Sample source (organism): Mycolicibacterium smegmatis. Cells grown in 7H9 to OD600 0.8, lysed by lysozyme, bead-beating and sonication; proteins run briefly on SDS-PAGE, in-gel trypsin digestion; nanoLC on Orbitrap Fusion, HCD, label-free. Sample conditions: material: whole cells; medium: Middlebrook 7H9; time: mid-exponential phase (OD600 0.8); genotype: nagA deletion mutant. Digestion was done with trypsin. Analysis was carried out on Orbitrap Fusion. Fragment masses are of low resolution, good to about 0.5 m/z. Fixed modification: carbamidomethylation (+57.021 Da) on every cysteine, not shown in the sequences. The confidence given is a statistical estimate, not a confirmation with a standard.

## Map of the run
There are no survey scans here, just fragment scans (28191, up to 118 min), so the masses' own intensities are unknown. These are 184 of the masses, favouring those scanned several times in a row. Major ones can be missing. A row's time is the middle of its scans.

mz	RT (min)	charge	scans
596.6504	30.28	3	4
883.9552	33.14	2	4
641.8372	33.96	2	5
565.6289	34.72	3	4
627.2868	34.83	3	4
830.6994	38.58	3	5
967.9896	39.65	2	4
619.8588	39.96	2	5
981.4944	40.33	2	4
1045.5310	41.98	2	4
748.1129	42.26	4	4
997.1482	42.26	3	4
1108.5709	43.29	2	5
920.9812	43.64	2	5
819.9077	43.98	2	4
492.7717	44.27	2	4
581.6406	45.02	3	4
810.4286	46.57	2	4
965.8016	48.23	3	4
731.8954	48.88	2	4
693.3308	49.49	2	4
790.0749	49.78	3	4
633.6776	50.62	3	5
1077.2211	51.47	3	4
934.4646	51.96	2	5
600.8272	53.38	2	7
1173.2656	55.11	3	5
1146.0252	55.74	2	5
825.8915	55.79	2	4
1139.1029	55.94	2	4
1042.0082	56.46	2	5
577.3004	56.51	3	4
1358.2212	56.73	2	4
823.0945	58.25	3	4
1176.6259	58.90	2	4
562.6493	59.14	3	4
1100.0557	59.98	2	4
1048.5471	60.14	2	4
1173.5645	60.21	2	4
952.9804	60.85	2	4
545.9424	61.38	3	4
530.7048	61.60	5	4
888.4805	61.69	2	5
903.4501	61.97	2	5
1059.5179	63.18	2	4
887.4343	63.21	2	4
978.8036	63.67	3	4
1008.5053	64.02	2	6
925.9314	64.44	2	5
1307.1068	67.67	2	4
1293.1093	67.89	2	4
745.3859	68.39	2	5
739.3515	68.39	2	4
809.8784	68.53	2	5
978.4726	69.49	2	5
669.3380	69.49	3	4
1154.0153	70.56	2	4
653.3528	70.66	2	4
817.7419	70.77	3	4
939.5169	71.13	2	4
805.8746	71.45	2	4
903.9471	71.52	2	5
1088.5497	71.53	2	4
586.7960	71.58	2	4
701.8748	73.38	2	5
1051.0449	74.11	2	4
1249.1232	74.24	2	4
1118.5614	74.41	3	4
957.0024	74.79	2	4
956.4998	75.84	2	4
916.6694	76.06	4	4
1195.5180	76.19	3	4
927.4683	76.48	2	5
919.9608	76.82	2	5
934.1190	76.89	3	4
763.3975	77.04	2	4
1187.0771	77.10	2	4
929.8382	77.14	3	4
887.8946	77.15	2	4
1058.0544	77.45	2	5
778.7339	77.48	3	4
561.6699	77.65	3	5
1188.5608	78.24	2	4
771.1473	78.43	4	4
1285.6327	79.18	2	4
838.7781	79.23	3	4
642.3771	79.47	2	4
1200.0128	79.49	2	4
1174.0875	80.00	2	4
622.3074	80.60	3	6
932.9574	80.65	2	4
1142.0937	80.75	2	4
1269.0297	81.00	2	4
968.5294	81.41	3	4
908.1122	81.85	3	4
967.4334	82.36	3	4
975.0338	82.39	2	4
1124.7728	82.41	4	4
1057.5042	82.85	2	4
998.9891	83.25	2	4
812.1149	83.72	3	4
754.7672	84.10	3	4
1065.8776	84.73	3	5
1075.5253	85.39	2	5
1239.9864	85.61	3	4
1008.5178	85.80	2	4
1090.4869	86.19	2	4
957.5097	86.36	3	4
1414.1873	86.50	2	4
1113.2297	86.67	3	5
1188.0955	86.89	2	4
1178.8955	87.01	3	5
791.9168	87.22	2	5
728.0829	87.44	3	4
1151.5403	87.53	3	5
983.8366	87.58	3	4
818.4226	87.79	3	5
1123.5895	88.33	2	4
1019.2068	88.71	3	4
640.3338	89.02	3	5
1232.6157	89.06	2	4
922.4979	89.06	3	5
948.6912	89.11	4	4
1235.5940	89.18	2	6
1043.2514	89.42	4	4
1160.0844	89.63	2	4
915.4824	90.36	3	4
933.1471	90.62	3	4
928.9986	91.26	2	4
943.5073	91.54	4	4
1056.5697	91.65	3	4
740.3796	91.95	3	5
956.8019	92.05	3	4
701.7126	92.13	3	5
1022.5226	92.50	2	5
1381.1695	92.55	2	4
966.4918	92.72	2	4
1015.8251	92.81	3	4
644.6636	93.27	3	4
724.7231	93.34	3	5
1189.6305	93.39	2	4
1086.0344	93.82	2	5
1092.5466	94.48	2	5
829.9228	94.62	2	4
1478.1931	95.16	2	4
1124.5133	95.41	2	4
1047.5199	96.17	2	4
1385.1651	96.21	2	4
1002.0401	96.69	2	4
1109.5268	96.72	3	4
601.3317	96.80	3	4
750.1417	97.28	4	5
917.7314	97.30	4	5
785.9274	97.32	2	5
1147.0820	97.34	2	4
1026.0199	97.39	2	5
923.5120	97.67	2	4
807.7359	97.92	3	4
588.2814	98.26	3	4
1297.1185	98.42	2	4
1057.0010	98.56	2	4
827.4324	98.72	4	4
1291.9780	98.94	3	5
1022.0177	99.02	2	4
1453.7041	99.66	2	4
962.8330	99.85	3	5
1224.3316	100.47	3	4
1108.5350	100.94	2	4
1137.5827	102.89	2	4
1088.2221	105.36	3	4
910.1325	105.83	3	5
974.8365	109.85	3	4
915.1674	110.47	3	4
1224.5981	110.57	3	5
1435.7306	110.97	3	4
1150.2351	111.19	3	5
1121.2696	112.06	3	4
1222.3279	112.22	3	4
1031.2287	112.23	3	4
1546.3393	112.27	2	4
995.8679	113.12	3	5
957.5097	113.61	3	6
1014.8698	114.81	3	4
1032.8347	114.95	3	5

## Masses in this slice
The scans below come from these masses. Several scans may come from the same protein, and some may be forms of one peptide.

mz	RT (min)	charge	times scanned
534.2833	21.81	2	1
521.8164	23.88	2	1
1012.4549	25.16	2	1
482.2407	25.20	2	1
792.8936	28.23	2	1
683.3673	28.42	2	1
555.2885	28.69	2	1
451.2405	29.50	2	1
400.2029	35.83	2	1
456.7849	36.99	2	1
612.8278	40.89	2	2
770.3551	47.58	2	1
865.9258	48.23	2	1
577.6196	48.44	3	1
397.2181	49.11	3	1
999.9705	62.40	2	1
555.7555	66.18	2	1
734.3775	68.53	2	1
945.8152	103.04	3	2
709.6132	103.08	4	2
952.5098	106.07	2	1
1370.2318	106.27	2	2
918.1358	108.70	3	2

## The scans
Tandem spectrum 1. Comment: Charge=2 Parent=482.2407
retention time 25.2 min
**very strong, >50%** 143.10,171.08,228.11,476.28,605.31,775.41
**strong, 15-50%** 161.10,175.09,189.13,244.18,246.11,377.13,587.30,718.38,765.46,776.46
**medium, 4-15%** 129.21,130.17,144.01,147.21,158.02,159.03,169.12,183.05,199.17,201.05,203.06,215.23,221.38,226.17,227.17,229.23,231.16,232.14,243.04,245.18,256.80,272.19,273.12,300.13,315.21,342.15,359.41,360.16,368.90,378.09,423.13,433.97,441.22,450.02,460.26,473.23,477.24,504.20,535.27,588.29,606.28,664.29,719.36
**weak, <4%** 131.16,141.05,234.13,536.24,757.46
Assigned peaks: 175.09 [y1 +R], 377.13 [y3 +SD], 476.28 [y4 +V], 605.31 [y5 +E], 718.38 [y6 +L], 775.41 [y7 +G], 189.13 [b2 +ST], 246.11 [b3 +G], 587.30 [b6 +LEV], 158.02 [y1-NH3], 272.19 [y2-H2O], 273.12 [y2-NH3], 757.46 [y7-H2O], 171.08 [b2-H2O], 228.11 [b3-H2O], 161.10 [a2], 460.26 [a5], 473.23 [parent-H2O++], 378.09 [y3 M+1], 477.24 [y4 M+1], 606.28 [y5 M+1], 719.36 [y6 M+1], 776.46 [y7 M+1]
Peptide call: STGLEVSDR (99%)
From: Isoleucine--tRNA ligase (ileS, A0QX46)

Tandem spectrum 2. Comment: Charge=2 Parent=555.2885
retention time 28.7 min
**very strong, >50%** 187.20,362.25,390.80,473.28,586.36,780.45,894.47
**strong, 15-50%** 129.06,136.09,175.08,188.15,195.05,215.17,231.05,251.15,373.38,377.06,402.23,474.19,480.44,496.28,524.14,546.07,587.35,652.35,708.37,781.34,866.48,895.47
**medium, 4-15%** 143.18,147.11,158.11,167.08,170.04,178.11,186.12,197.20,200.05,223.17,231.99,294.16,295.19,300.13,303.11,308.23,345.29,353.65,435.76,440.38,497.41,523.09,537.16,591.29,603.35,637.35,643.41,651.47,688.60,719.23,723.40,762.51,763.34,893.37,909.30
Assigned peaks: 175.08 [y1 +R], 303.11 [y3 +GA], 402.23 [y4 +V], 473.28 [y5 +A], 586.36 [y6 +L], 723.40 [y7 +H], 362.25 [y7++], 780.45 [y8 +G], 390.80 [y8++], 440.38 [y9++ +V], 231.05 [b2 +DD], 524.14 [b5 +VGH], 637.35 [b6 +L], 708.37 [b7 +A], 158.11 [y1-NH3], 546.07 [parent-H2O++], 474.19 [y5 M+1], 587.35 [y6 M+1], 781.34 [y8 M+1]
Peptide call: DDVGHLAVGAR (99%)
From: Imidazolonepropionase (hutI, A0QRN6)

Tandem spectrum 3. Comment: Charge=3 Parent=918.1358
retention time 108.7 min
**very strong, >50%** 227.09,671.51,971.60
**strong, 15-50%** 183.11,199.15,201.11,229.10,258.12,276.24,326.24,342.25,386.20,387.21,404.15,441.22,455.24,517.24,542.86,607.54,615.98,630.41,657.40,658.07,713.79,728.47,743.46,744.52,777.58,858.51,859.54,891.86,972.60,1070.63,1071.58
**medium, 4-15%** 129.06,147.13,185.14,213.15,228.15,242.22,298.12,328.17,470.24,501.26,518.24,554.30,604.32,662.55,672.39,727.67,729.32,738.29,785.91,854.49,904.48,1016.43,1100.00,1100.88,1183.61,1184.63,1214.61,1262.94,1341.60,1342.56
Assigned peaks: 147.13 [y1 +K], 276.24 [y2 +E], 404.15 [y3 +Q], 517.24 [y4 +L], 630.41 [y5 +L], 743.46 [y6 +L], 858.51 [y7 +D], 971.60 [y8 +L], 1070.63 [y9 +V], 1183.61 [y10 +L], 904.48 [y15++], 1100.00 [y18++ +YDI], 1214.61 [y20++ +EV], 1262.94 [y21++ +P], 229.10 [b2 +LD], 326.24 [b3 +P], 455.24 [b4 +E], 554.30 [b5 +V], 129.06 [y1-H2O], 258.12 [y2-H2O], 386.20 [y3-H2O], 387.21 [y3-NH3], 201.11 [a2], 298.12 [a3], 518.24 [y4 M+1], 859.54 [y7 M+1], 972.60 [y8 M+1], 1071.58 [y9 M+1]
Peptide call: LDPEVYDIHDDEQLVLDLLLQEK (99%)
From: Alanine aminotransferase (aspC, I7G268)

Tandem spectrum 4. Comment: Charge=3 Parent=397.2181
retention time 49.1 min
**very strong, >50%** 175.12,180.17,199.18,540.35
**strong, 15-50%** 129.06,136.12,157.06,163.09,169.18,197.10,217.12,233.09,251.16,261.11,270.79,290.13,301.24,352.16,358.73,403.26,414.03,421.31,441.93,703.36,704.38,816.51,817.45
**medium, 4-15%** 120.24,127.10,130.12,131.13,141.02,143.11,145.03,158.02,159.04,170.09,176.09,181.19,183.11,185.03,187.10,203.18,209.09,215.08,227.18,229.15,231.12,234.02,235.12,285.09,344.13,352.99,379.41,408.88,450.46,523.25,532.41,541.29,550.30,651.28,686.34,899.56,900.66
Assigned peaks: 175.12 [y1 +R], 290.13 [y2 +D], 403.26 [y3 +L], 540.35 [y4 +H], 270.79 [y4++], 703.36 [y5 +Y], 352.16 [y5++], 816.51 [y6 +L], 408.88 [y6++], 227.18 [b2 +LI], 523.25 [y4-NH3], 686.34 [y5-NH3], 209.09 [b2-H2O], 441.93 [b7-H2O++], 199.18 [a2], 235.12 [b4-H2O++ or y5+++], 136.12 [imm. Y], 541.29 [y4 M+1], 704.38 [y5 M+1], 817.45 [y6 M+1]
Peptide call: LIM(+15.99)LYHLDR (99%)
From: Protein translocase subunit SecA 2 (secA2, A0QYG9)

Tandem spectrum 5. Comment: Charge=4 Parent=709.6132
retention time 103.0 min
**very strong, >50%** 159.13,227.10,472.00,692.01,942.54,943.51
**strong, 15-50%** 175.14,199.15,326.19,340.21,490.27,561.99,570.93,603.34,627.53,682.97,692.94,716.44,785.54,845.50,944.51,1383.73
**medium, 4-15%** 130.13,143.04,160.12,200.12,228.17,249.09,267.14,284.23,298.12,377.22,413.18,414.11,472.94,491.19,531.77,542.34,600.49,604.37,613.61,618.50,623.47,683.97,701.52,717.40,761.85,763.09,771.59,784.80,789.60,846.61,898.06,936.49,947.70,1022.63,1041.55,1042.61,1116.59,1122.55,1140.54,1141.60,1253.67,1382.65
Assigned peaks: 175.14 [y1 +R], 377.22 [y3 +SD], 490.27 [y4 +L], 603.34 [y5 +I], 716.44 [y6 +L], 845.50 [y7 +E], 942.54 [y8 +P], 472.00 [y8++], 1041.55 [y9 +V], 267.14 [b2 +EH], 623.47 [b5 +TVR], 936.49 [b8 +PTD], 542.34 [b9++ +F], 1140.54 [b10 +G], 570.93 [b10++], 1253.67 [b11 +I], 627.53 [b11++], 1382.65 [b12 +E], 692.01 [b12++], 898.06 [b15++ +WPE], 947.70 [b16++ +V], 249.09 [b2-H2O], 1122.55 [b10-H2O], 682.97 [b12-H2O++], 340.21 [a3], 159.13 [imm. W], 491.19 [y4 M+1], 604.37 [y5 M+1], 717.40 [y6 M+1], 943.51 [y8 M+1], 1141.60 [b10 M+1], 1383.73 [b12 M+1]
Peptide call: EHTVRPTDFGIEWPEVPELILSDR (99%)
From: dTDP-4-dehydrorhamnose 3,5-epimerase (rmlC, A0QSK5)

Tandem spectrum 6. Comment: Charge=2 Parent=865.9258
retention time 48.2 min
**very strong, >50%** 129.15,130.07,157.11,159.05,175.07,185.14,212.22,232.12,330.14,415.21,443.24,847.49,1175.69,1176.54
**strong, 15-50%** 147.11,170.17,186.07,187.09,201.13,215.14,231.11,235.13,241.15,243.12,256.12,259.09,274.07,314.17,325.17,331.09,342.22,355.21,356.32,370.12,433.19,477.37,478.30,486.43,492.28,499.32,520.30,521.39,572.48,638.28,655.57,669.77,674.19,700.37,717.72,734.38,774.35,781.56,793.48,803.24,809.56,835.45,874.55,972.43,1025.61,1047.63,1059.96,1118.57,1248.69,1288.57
Assigned peaks: 147.11 [y1 +K], 674.19 [y5], 803.24 [y6 +E], 874.55 [y7 +A], 1118.57 [y9 +ED], 1175.69 [y10 +G], 1288.57 [y11 +L], 809.56 [y14++ +AEE], 185.14 [b2 +LA], 314.17 [b3 +E], 443.24 [b4 +E], 129.15 [y1-H2O], 259.09 [y2-NH3], 972.43 [y8-NH3], 486.43 [y8-H2O++], 157.11 [a2], 1176.54 [y10 M+1]
Peptide call: LAEELGEDAEERLEK (99%)
From: Protein translocase subunit SecA 2 (secA2, A0QYG9)

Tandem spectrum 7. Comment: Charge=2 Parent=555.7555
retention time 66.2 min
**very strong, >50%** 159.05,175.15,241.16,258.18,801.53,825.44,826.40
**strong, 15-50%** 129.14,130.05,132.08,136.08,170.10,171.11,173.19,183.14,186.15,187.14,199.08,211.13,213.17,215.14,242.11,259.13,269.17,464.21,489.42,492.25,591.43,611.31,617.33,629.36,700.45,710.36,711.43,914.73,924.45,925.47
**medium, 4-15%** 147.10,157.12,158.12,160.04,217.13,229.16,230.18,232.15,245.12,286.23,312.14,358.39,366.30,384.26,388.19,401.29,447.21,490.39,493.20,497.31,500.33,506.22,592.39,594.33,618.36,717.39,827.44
Assigned peaks: 175.15 [y1 +R], 464.21 [y3 +CE], 611.31 [y4 +F], 710.36 [y5 +V], 825.44 [y6 +D], 924.45 [y7 +V], 286.23 [b2 +WV], 401.29 [b3 +D], 500.33 [b4 +V], 157.12 [y1-H2O], 158.12 [y1-NH3], 447.21 [y3-NH3], 629.36 [b5-H2O], 258.18 [a2], 711.43 [y5 M+1], 826.40 [y6 M+1], 925.47 [y7 M+1]
Peptide call: WVDVFCER (99%)
From: Imidazolonepropionase (hutI, A0QRN6)

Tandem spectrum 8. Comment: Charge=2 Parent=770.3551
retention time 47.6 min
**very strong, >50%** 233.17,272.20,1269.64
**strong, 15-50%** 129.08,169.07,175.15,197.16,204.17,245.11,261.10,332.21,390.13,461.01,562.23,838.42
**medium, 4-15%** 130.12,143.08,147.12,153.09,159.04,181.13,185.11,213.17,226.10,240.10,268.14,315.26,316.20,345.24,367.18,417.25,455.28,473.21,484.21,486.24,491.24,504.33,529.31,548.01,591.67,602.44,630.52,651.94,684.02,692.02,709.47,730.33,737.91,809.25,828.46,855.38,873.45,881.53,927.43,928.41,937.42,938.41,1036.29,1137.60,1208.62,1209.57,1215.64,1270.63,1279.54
Assigned peaks: 147.12 [y1 +K], 204.17 [y2 +G], 390.13 [y4 +GE], 491.24 [y5 +T], 562.23 [y6 +A], 838.42 [y8 +EM(+15.99)], 937.42 [y9 +V], 1208.62 [y12 +GDV], 1279.54 [y13 +A], 261.10 [b2 +M(+15.99)L], 332.21 [b3 +A], 504.33 [b5 +GD], 129.08 [y1-H2O], 473.21 [y5-H2O], 486.24 [b5-H2O], 233.17 [a2]
Peptide call: M(+15.99)LAGDVVEM(+15.99)ATGEGK (99%)
From: Protein translocase subunit SecA 2 (secA2, A0QYG9)

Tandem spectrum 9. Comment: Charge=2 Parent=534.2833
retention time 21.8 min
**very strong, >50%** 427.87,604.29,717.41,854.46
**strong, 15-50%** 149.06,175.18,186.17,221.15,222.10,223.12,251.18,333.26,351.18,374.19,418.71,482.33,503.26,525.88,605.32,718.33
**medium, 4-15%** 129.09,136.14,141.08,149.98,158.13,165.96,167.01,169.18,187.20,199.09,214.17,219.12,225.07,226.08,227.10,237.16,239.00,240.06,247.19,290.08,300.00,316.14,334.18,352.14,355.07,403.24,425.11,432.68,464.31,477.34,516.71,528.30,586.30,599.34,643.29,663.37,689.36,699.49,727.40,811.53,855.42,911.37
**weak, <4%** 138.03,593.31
Assigned peaks: 175.18 [y1 +R], 374.19 [y4 +AGA], 503.26 [y5 +E], 604.29 [y6 +T], 717.41 [y7 +L], 854.46 [y8 +H], 427.87 [y8++], 477.34 [y9++ +V], 214.17 [b2 +NV], 351.18 [b3 +H], 464.31 [b4 +L], 158.13 [y1-NH3], 586.30 [y6-H2O], 418.71 [y8-H2O++], 333.26 [b3-H2O], 186.17 [a2], 352.14 [b3 M+1], 605.32 [y6 M+1], 718.33 [y7 M+1], 855.42 [y8 M+1]
Peptide call: NVHLTEAGAR (99%)
From: Protein translocase subunit SecA 2 (secA2, A0QYG9)

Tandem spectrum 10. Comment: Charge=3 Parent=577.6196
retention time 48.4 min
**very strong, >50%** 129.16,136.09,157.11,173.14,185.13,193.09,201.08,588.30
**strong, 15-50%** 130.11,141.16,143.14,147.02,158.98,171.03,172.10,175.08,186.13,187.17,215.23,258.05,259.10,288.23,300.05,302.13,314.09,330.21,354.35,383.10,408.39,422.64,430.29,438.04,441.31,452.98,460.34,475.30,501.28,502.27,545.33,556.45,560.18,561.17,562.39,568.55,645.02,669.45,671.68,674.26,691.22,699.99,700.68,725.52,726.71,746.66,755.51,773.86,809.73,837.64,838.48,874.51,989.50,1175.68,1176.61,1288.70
Same neutral mass as scan 6, in a different charge state and at about the same time. The peaks in common include that scan's b2, b3, y1, y5, y7, y10, y11 and y14++.
Assigned peaks: 147.02 [y1 +K], 545.33 [y4 +RLE], 674.26 [y5 +E], 874.51 [y7 +AE], 438.04 [y7++], 989.50 [y8 +D], 560.18 [y9++ +E], 1175.68 [y10 +G], 588.30 [y10++], 1288.70 [y11 +L], 645.02 [y11++], 430.29 [y11+++], 773.86 [y13++ +EE], 809.73 [y14++ +A], 185.13 [b2 +LA], 314.09 [b3 +E], 556.45 [b5 +EL], 671.68 [b12++], 129.16 [y1-H2O], 258.05 [y2-H2O], 157.11 [a2]
Peptide call: LAEELGEDAEERLEK (99%)
From: Protein translocase subunit SecA 2 (secA2, A0QYG9)

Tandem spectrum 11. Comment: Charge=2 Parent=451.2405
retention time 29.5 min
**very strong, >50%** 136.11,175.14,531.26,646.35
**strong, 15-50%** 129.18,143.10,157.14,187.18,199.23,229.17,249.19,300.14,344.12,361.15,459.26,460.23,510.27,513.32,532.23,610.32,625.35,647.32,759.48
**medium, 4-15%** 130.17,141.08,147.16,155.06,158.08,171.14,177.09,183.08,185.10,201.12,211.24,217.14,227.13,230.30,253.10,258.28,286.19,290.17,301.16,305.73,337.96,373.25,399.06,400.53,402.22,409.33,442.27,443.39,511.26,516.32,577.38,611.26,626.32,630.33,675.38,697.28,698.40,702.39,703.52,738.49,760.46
Assigned peaks: 175.14 [y1 +R], 290.17 [y2 +D], 361.15 [y3 +A], 460.23 [y4 +V], 531.26 [y5 +A], 646.35 [y6 +D], 759.48 [y7 +L], 143.10 [b2 +AA], 157.14 [y1-H2O], 513.32 [y5-H2O or a6], 532.23 [y5 M+1], 647.32 [y6 M+1], 760.46 [y7 M+1]
Peptide call: AALDAVADR (99%)
From: Thioesterase superfamily (MSMEI_3454, I7G326)

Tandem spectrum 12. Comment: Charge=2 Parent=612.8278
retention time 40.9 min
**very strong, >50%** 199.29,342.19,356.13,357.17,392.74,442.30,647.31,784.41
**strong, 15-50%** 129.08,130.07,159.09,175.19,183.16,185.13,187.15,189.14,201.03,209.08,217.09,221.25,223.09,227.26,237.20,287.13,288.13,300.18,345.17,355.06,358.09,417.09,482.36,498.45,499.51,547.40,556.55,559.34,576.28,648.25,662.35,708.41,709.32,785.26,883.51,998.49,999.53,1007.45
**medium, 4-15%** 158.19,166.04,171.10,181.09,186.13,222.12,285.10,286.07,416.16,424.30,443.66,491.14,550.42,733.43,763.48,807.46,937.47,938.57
Assigned peaks: 175.19 [y1 +R], 576.28 [y4 +NTW], 647.31 [y5 +A], 784.41 [y6 +H], 392.74 [y6++], 883.51 [y7 +V], 442.30 [y7++], 998.49 [y8 +D], 556.55 [y9++ +L], 227.26 [b2 +LL], 342.19 [b3 +D], 763.48 [b7], 209.08 [b2-H2O], 199.29 [a2], 159.09 [imm. W], 648.25 [y5 M+1], 785.26 [y6 M+1], 999.53 [y8 M+1]
Peptide call: LLDVHANTWR (99%)
From: Protein translocase subunit SecA 2 (secA2, A0QYG9)

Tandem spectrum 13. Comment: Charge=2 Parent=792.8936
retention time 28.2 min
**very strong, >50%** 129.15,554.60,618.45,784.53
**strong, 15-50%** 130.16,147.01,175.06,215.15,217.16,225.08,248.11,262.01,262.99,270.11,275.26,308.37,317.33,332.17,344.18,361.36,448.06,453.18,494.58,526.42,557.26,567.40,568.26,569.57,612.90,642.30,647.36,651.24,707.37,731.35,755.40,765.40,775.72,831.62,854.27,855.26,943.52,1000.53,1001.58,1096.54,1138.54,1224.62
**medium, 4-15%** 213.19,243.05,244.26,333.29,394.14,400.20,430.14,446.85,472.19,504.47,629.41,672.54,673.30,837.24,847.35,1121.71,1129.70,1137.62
Assigned peaks: 147.01 [y1 +K], 275.26 [y2 +Q], 332.17 [y3 +G], 618.45 [y6 +GND], 731.35 [y7 +L], 943.52 [y9 +IV], 1000.53 [y10 +G], 1137.62 [y11 +H], 569.57 [y11++], 1224.62 [y12 +S], 612.90 [y12++], 262.01 [b2 +TC], 361.36 [b3 +V], 448.06 [b4 +S], 642.30 [b6 +HG], 755.40 [b7 +I], 854.27 [b8 +V], 1138.54 [b11 +LGN], 129.15 [y1-H2O], 557.26 [a5], 430.14 [b4-H2O or y4-NH3], 1001.58 [y10 M+1]
Peptide call: TCVSHGIVLGNDGQK (99%)
From: Isoleucine--tRNA ligase (ileS, A0QX46)

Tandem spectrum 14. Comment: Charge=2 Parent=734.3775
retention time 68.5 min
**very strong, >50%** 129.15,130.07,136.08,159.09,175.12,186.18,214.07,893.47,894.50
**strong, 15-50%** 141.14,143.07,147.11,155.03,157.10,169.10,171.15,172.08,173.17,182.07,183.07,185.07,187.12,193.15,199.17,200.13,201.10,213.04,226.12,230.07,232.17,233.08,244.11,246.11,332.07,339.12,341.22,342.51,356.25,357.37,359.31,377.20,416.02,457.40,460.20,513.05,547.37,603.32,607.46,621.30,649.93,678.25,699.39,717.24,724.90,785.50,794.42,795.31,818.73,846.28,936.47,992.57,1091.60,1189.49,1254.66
Assigned peaks: 147.11 [y1 +K], 794.42 [y7], 893.47 [y8 +V], 992.57 [y9 +V], 1091.60 [y10 +V], 1254.66 [y11 +Y], 214.07 [b2 +NV], 377.20 [b3 +Y], 129.15 [y1-H2O], 186.18 [a2], 547.37 [a5], 136.08 [imm. Y], 159.09 [imm. W], 894.50 [y8 M+1]
Peptide call: NVYVVVSGTDWTK (99%)
From: Thioesterase superfamily (MSMEI_3454, I7G326)

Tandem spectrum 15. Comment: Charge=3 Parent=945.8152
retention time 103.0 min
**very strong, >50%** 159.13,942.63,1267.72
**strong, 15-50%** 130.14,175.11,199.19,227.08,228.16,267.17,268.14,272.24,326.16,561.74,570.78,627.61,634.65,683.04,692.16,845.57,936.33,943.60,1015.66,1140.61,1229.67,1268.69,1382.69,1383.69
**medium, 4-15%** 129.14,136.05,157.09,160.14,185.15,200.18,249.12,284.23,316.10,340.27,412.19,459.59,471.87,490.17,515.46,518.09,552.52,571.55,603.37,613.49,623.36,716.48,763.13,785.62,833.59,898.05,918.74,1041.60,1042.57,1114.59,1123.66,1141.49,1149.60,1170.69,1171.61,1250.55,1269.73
Same neutral mass as scan 5, at another charge and at about the same time. Recurring here: that scan's y1, y4, y5, y6, y7, y8, y8++ and y9.
Assigned peaks: 175.11 [y1 +R], 490.17 [y4 +LSD], 603.37 [y5 +I], 716.48 [y6 +L], 845.57 [y7 +E], 942.63 [y8 +P], 471.87 [y8++], 1041.60 [y9 +V], 1170.69 [y10 +E], 1267.72 [y11 +P], 267.17 [b2 +EH], 623.36 [b5 +TVR], 1140.61 [b10], 570.78 [b10++], 627.61 [b11++ +I], 1382.69 [b12 +E], 692.16 [b12++], 833.59 [b14++ +WP], 898.05 [b15++ +E], 272.24 [y2-H2O], 249.12 [b2-H2O], 1123.66 [b10-NH3], 683.04 [b12-H2O++], 340.27 [a3], 159.13 [imm. W], 943.60 [y8 M+1], 1141.49 [b10 M+1], 1268.69 [y11 M+1], 1383.69 [b12 M+1]
Peptide call: EHTVRPTDFGIEWPEVPELILSDR (99%)
From: dTDP-4-dehydrorhamnose 3,5-epimerase (rmlC, A0QSK5)

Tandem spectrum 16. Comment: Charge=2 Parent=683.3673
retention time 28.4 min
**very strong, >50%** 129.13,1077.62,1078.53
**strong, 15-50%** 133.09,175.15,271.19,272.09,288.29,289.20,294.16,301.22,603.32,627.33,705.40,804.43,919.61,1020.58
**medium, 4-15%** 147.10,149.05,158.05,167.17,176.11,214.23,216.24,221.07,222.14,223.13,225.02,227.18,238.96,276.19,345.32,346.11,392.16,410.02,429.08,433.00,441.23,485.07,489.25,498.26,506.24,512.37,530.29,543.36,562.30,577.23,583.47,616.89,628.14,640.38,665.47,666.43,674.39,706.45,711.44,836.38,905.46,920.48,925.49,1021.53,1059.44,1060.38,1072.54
Assigned peaks: 147.10 [y1 +K], 346.11 [y3 +QA], 530.29 [y5 +PS], 627.33 [y6 +P], 925.49 [y9 +AQV], 1072.54 [y10 +F], 294.16 [b3 +GVH], 441.23 [b4 +F], 640.38 [b6 +AQ], 1020.58 [b10], 276.19 [b3-H2O], 129.13 [a2], 905.46 [a9], 674.39 [parent-H2O++], 628.14 [y6 M+1], 1021.53 [b10 M+1]
Peptide call: GVHFAQVPPSQAK (99%)
From: dTDP-4-dehydrorhamnose 3,5-epimerase (rmlC, A0QSK5)

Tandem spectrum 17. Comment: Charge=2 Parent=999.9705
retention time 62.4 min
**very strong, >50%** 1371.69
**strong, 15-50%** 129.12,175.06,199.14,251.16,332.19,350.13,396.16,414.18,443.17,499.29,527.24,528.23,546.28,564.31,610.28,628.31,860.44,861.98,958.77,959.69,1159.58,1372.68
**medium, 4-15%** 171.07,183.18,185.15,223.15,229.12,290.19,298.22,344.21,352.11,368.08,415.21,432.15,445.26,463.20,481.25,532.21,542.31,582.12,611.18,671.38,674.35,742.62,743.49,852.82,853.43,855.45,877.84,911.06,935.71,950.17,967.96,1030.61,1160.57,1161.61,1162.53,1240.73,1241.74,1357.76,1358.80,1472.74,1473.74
Assigned peaks: 175.06 [y1 +R], 532.21 [y6], 674.35 [y8 +AA], 860.44 [y9 +W], 1030.61 [y11 +AV], 1159.58 [y12 +E], 1371.69 [y14 +PD], 1472.74 [y15 +T], 861.98 [y17++ +HL], 935.71 [y18++ +M(+15.99)], 414.18 [b3 +EM(+15.99)H], 527.24 [b4 +L], 628.31 [b5 +T], 229.12 [y2-NH3], 396.16 [b3-H2O], 610.28 [b5-H2O], 499.29 [a4], 415.21 [b3 M+1], 611.18 [b5-H2O M+1], 1160.57 [y12 M+1], 1372.68 [y14 M+1], 1473.74 [y15 M+1]
Peptide call: EM(+15.99)HLTPDEAVWAATAGGAR (99%)
From: Imidazolonepropionase (hutI, A0QRN6)

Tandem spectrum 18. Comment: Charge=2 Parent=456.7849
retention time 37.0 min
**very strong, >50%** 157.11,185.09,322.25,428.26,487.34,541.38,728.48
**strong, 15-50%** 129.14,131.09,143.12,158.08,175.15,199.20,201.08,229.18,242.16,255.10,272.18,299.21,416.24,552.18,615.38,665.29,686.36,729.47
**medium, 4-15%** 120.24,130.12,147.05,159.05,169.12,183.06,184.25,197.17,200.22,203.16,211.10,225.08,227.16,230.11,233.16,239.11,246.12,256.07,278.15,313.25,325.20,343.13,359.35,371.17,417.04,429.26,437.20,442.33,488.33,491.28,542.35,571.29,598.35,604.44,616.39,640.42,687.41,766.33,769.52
Assigned peaks: 175.15 [y1 +R], 246.12 [y2 +A], 359.35 [y3 +I], 416.24 [y4 +G], 487.34 [y5 +A], 615.38 [y6 +Q], 728.48 [y7 +L], 185.09 [b2 +AI], 229.18 [y2-NH3], 598.35 [y6-NH3], 157.11 [a2], 488.33 [y5 M+1], 616.39 [y6 M+1], 729.47 [y7 M+1]
Peptide call: AILQAGIAR (99%)
From: Imidazolonepropionase (hutI, A0QRN6)

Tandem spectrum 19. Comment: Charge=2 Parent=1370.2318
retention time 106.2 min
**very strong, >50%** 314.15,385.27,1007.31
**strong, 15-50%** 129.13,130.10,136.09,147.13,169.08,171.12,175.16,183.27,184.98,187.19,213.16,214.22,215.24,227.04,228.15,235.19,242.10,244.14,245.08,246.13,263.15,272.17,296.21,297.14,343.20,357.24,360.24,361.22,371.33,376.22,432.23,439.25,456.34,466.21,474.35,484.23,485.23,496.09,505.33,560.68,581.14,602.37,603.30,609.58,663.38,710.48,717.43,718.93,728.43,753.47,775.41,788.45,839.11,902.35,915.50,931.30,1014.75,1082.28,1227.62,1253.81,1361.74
Assigned peaks: 147.13 [y1 +K], 246.13 [y2 +V], 360.24 [y3 +N], 602.37 [y5 +EL], 717.43 [y6 +D], 788.45 [y7 +A], 1014.75 [y9 +LI], 1007.31 [y18++], 314.15 [b3 +LTV], 385.27 [b4 +A], 484.23 [b5 +V], 129.13 [y1-H2O], 228.15 [y2-H2O], 343.20 [y3-NH3], 296.21 [b3-H2O], 710.48 [b7-NH3], 187.19 [a2], 357.24 [a4], 456.34 [a5 or y4-NH3]
Peptide call: LTVAVQDPDSLRPFADLIADELNVK (99%)
From: Isoleucine--tRNA ligase (ileS, A0QX46)

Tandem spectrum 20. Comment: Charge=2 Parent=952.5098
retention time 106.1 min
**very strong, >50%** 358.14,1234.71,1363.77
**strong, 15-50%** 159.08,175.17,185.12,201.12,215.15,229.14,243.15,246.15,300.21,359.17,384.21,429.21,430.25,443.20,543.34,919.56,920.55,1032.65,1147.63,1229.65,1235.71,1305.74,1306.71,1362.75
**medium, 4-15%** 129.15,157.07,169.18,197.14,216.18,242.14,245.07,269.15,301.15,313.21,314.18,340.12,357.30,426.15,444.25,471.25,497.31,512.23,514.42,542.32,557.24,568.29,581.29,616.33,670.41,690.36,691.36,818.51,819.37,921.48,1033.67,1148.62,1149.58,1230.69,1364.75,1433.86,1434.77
Assigned peaks: 175.17 [y1 +R], 246.15 [y2 +A], 430.25 [y4 +AI], 543.34 [y5 +L], 690.36 [y6 +F], 818.51 [y7 +Q], 919.56 [y8 +T], 1032.65 [y9 +I], 1147.63 [y10 +D], 1234.71 [y11 +S], 1305.74 [y12 +A], 1362.75 [y13 +G], 1433.86 [y14 +A], 243.15 [b2 +LE], 358.14 [b3 +D], 471.25 [b4 +L], 542.32 [b5 +A], 670.41 [b7 +GA], 157.07 [y1-H2O], 229.14 [y2-NH3], 340.12 [b3-H2O], 581.29 [b6-H2O], 215.15 [a2], 443.20 [a4], 920.55 [y8 M+1], 1033.67 [y9 M+1], 1148.62 [y10 M+1], 1235.71 [y11 M+1], 1306.71 [y12 M+1], 1434.77 [y14 M+1]
Peptide call: LEDLAGASDITQFLAIAR (99%)
From: Protein translocase subunit SecA 2 (secA2, A0QYG9)

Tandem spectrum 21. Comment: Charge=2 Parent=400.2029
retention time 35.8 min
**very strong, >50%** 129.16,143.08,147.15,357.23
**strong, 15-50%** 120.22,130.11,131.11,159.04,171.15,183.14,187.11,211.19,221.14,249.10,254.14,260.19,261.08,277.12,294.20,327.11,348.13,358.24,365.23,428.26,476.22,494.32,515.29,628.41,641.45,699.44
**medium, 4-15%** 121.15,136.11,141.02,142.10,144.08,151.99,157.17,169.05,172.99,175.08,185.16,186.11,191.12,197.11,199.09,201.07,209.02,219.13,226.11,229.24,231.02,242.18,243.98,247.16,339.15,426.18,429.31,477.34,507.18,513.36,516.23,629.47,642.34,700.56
Assigned peaks: 147.15 [y1 +K], 294.20 [y2 +F], 365.23 [y3 +A], 494.32 [y4 +E], 641.45 [y5 +F], 159.04 [b2 +GT], 129.16 [y1-H2O], 476.22 [y4-H2O], 141.02 [b2-H2O], 142.10 [b2-NH3], 120.22 [imm. F], 642.34 [y5 M+1]
Peptide call: GTFEAFK (99%)
From: DUF4334 domain-containing protein (MSMEG_6352, A0R5X9)

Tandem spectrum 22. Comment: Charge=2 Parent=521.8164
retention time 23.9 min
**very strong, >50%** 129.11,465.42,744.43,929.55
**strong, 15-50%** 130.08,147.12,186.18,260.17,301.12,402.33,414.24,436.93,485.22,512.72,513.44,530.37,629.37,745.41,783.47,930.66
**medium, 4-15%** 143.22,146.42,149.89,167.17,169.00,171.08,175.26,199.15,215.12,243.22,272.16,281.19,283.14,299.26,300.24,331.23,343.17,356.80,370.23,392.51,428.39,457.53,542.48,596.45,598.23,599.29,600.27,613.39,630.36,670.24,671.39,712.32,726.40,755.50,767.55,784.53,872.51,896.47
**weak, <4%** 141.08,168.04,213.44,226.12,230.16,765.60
Assigned peaks: 147.12 [y1 +K], 260.17 [y2 +I], 331.23 [y3 +A], 402.33 [y4 +A], 530.37 [y5 +Q], 629.37 [y6 +V], 744.43 [y7 +D], 872.51 [y8 +K], 436.93 [y8++], 929.55 [y9 +G], 465.42 [y9++], 171.08 [b2 +IG], 299.26 [b3 +K], 414.24 [b4 +D], 712.32 [b7 +VQA], 356.80 [b7++], 783.47 [b8 +A], 896.47 [b9 +I], 129.11 [y1-H2O], 243.22 [y2-NH3], 726.40 [y7-H2O], 281.19 [b3-H2O], 143.22 [a2], 613.39 [a6], 755.50 [a8], 512.72 [parent-H2O++], 630.36 [y6 M+1], 745.41 [y7 M+1], 784.53 [b8 M+1], 930.66 [y9 M+1]
Peptide call: IGKDVQAAIK (99%)
From: Isoleucine--tRNA ligase (ileS, A0QX46)

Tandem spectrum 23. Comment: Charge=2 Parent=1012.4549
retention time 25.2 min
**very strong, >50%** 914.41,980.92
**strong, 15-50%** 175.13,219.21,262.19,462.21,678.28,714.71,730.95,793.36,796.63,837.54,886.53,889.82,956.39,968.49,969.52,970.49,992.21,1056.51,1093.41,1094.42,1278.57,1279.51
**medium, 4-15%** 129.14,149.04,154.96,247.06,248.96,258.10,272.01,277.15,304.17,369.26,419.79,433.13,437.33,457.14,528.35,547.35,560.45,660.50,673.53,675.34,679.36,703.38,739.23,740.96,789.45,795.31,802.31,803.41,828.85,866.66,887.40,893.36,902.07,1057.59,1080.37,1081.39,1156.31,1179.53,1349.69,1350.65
Assigned peaks: 175.13 [y1 +R], 262.19 [y2 +S], 462.21 [y4 +AE], 678.28 [y6 +TD], 793.36 [y7 +D], 956.39 [y8 +Y], 1093.41 [y9 +H], 547.35 [y9++], 1278.57 [y11 +GK], 1349.69 [y12 +A], 796.63 [y14++ +LE], 247.06 [b2 +M(+15.99)V], 304.17 [b3 +G], 433.13 [b4 +E], 675.34 [b6 +LE], 803.41 [b8 +AG], 730.95 [y13-H2O++], 528.35 [b5-H2O], 914.41 [b9-NH3], 219.21 [a2], 679.36 [y6 M+1], 1094.42 [y9 M+1], 1279.51 [y11 M+1], 1350.65 [y12 M+1]
Peptide call: M(+15.99)VGELEAGKHYDTDAESR (99%)
From: Protein translocase subunit SecA 2 (secA2, A0QYG9)

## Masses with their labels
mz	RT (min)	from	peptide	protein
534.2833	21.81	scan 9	NVHLTEAGAR	secA2
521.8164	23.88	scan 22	IGKDVQAAIK	ileS
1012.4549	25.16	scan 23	M(+15.99)VGELEAGKHYDTDAESR	secA2
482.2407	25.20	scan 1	STGLEVSDR	ileS
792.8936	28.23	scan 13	TCVSHGIVLGNDGQK	ileS
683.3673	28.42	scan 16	GVHFAQVPPSQAK	rmlC
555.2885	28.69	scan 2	DDVGHLAVGAR	hutI
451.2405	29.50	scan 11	AALDAVADR	Thioesterase superfamily (I7G326)
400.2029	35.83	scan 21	GTFEAFK	DUF4334 domain-containing protein (A0R5X9)
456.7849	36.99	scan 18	AILQAGIAR	hutI
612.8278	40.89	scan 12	LLDVHANTWR	secA2
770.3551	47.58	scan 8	M(+15.99)LAGDVVEM(+15.99)ATGEGK	secA2
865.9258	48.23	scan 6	LAEELGEDAEERLEK	secA2
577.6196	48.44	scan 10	LAEELGEDAEERLEK	secA2
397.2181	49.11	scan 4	LIM(+15.99)LYHLDR	secA2
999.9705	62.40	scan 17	EM(+15.99)HLTPDEAVWAATAGGAR	hutI
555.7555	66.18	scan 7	WVDVFCER	hutI
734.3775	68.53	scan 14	NVYVVVSGTDWTK	Thioesterase superfamily (I7G326)
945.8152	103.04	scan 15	EHTVRPTDFGIEWPEVPELILSDR	rmlC
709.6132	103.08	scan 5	EHTVRPTDFGIEWPEVPELILSDR	rmlC
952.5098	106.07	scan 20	LEDLAGASDITQFLAIAR	secA2
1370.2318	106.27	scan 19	LTVAVQDPDSLRPFADLIADELNVK	ileS
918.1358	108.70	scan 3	LDPEVYDIHDDEQLVLDLLLQEK	aspC

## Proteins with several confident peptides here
- Scans 1, 13, 19 and 22: 4 peptides of Isoleucine--tRNA ligase (ileS, A0QX46). These scans cover residues 604-618, 841-865, 892-901 and 979-987 of its 1040 residues.
- Scans 2, 7, 17 and 18: 4 peptides of Imidazolonepropionase (hutI, A0QRN6). These scans cover residues 195-202, 212-220, 322-340 and 345-355 of its 396 residues.
- Scans 4, 6, 8, 9, 10, 12, 20 and 23: 7 peptides of Protein translocase subunit SecA 2 (secA2, A0QYG9). These scans cover residues 62-79, 101-115, 248-275, 608-617, 657-671 and 675-683 of its 784 residues.
- Scans 5, 15 and 16: 2 peptides of dTDP-4-dehydrorhamnose 3,5-epimerase (rmlC, A0QSK5). These scans cover residues 60-72 and 143-166 of its 201 residues.
- Scans 11 and 14: 2 peptides of Thioesterase superfamily (MSMEI_3454, I7G326). These scans cover residues 141-153 and 162-170 of its 176 residues.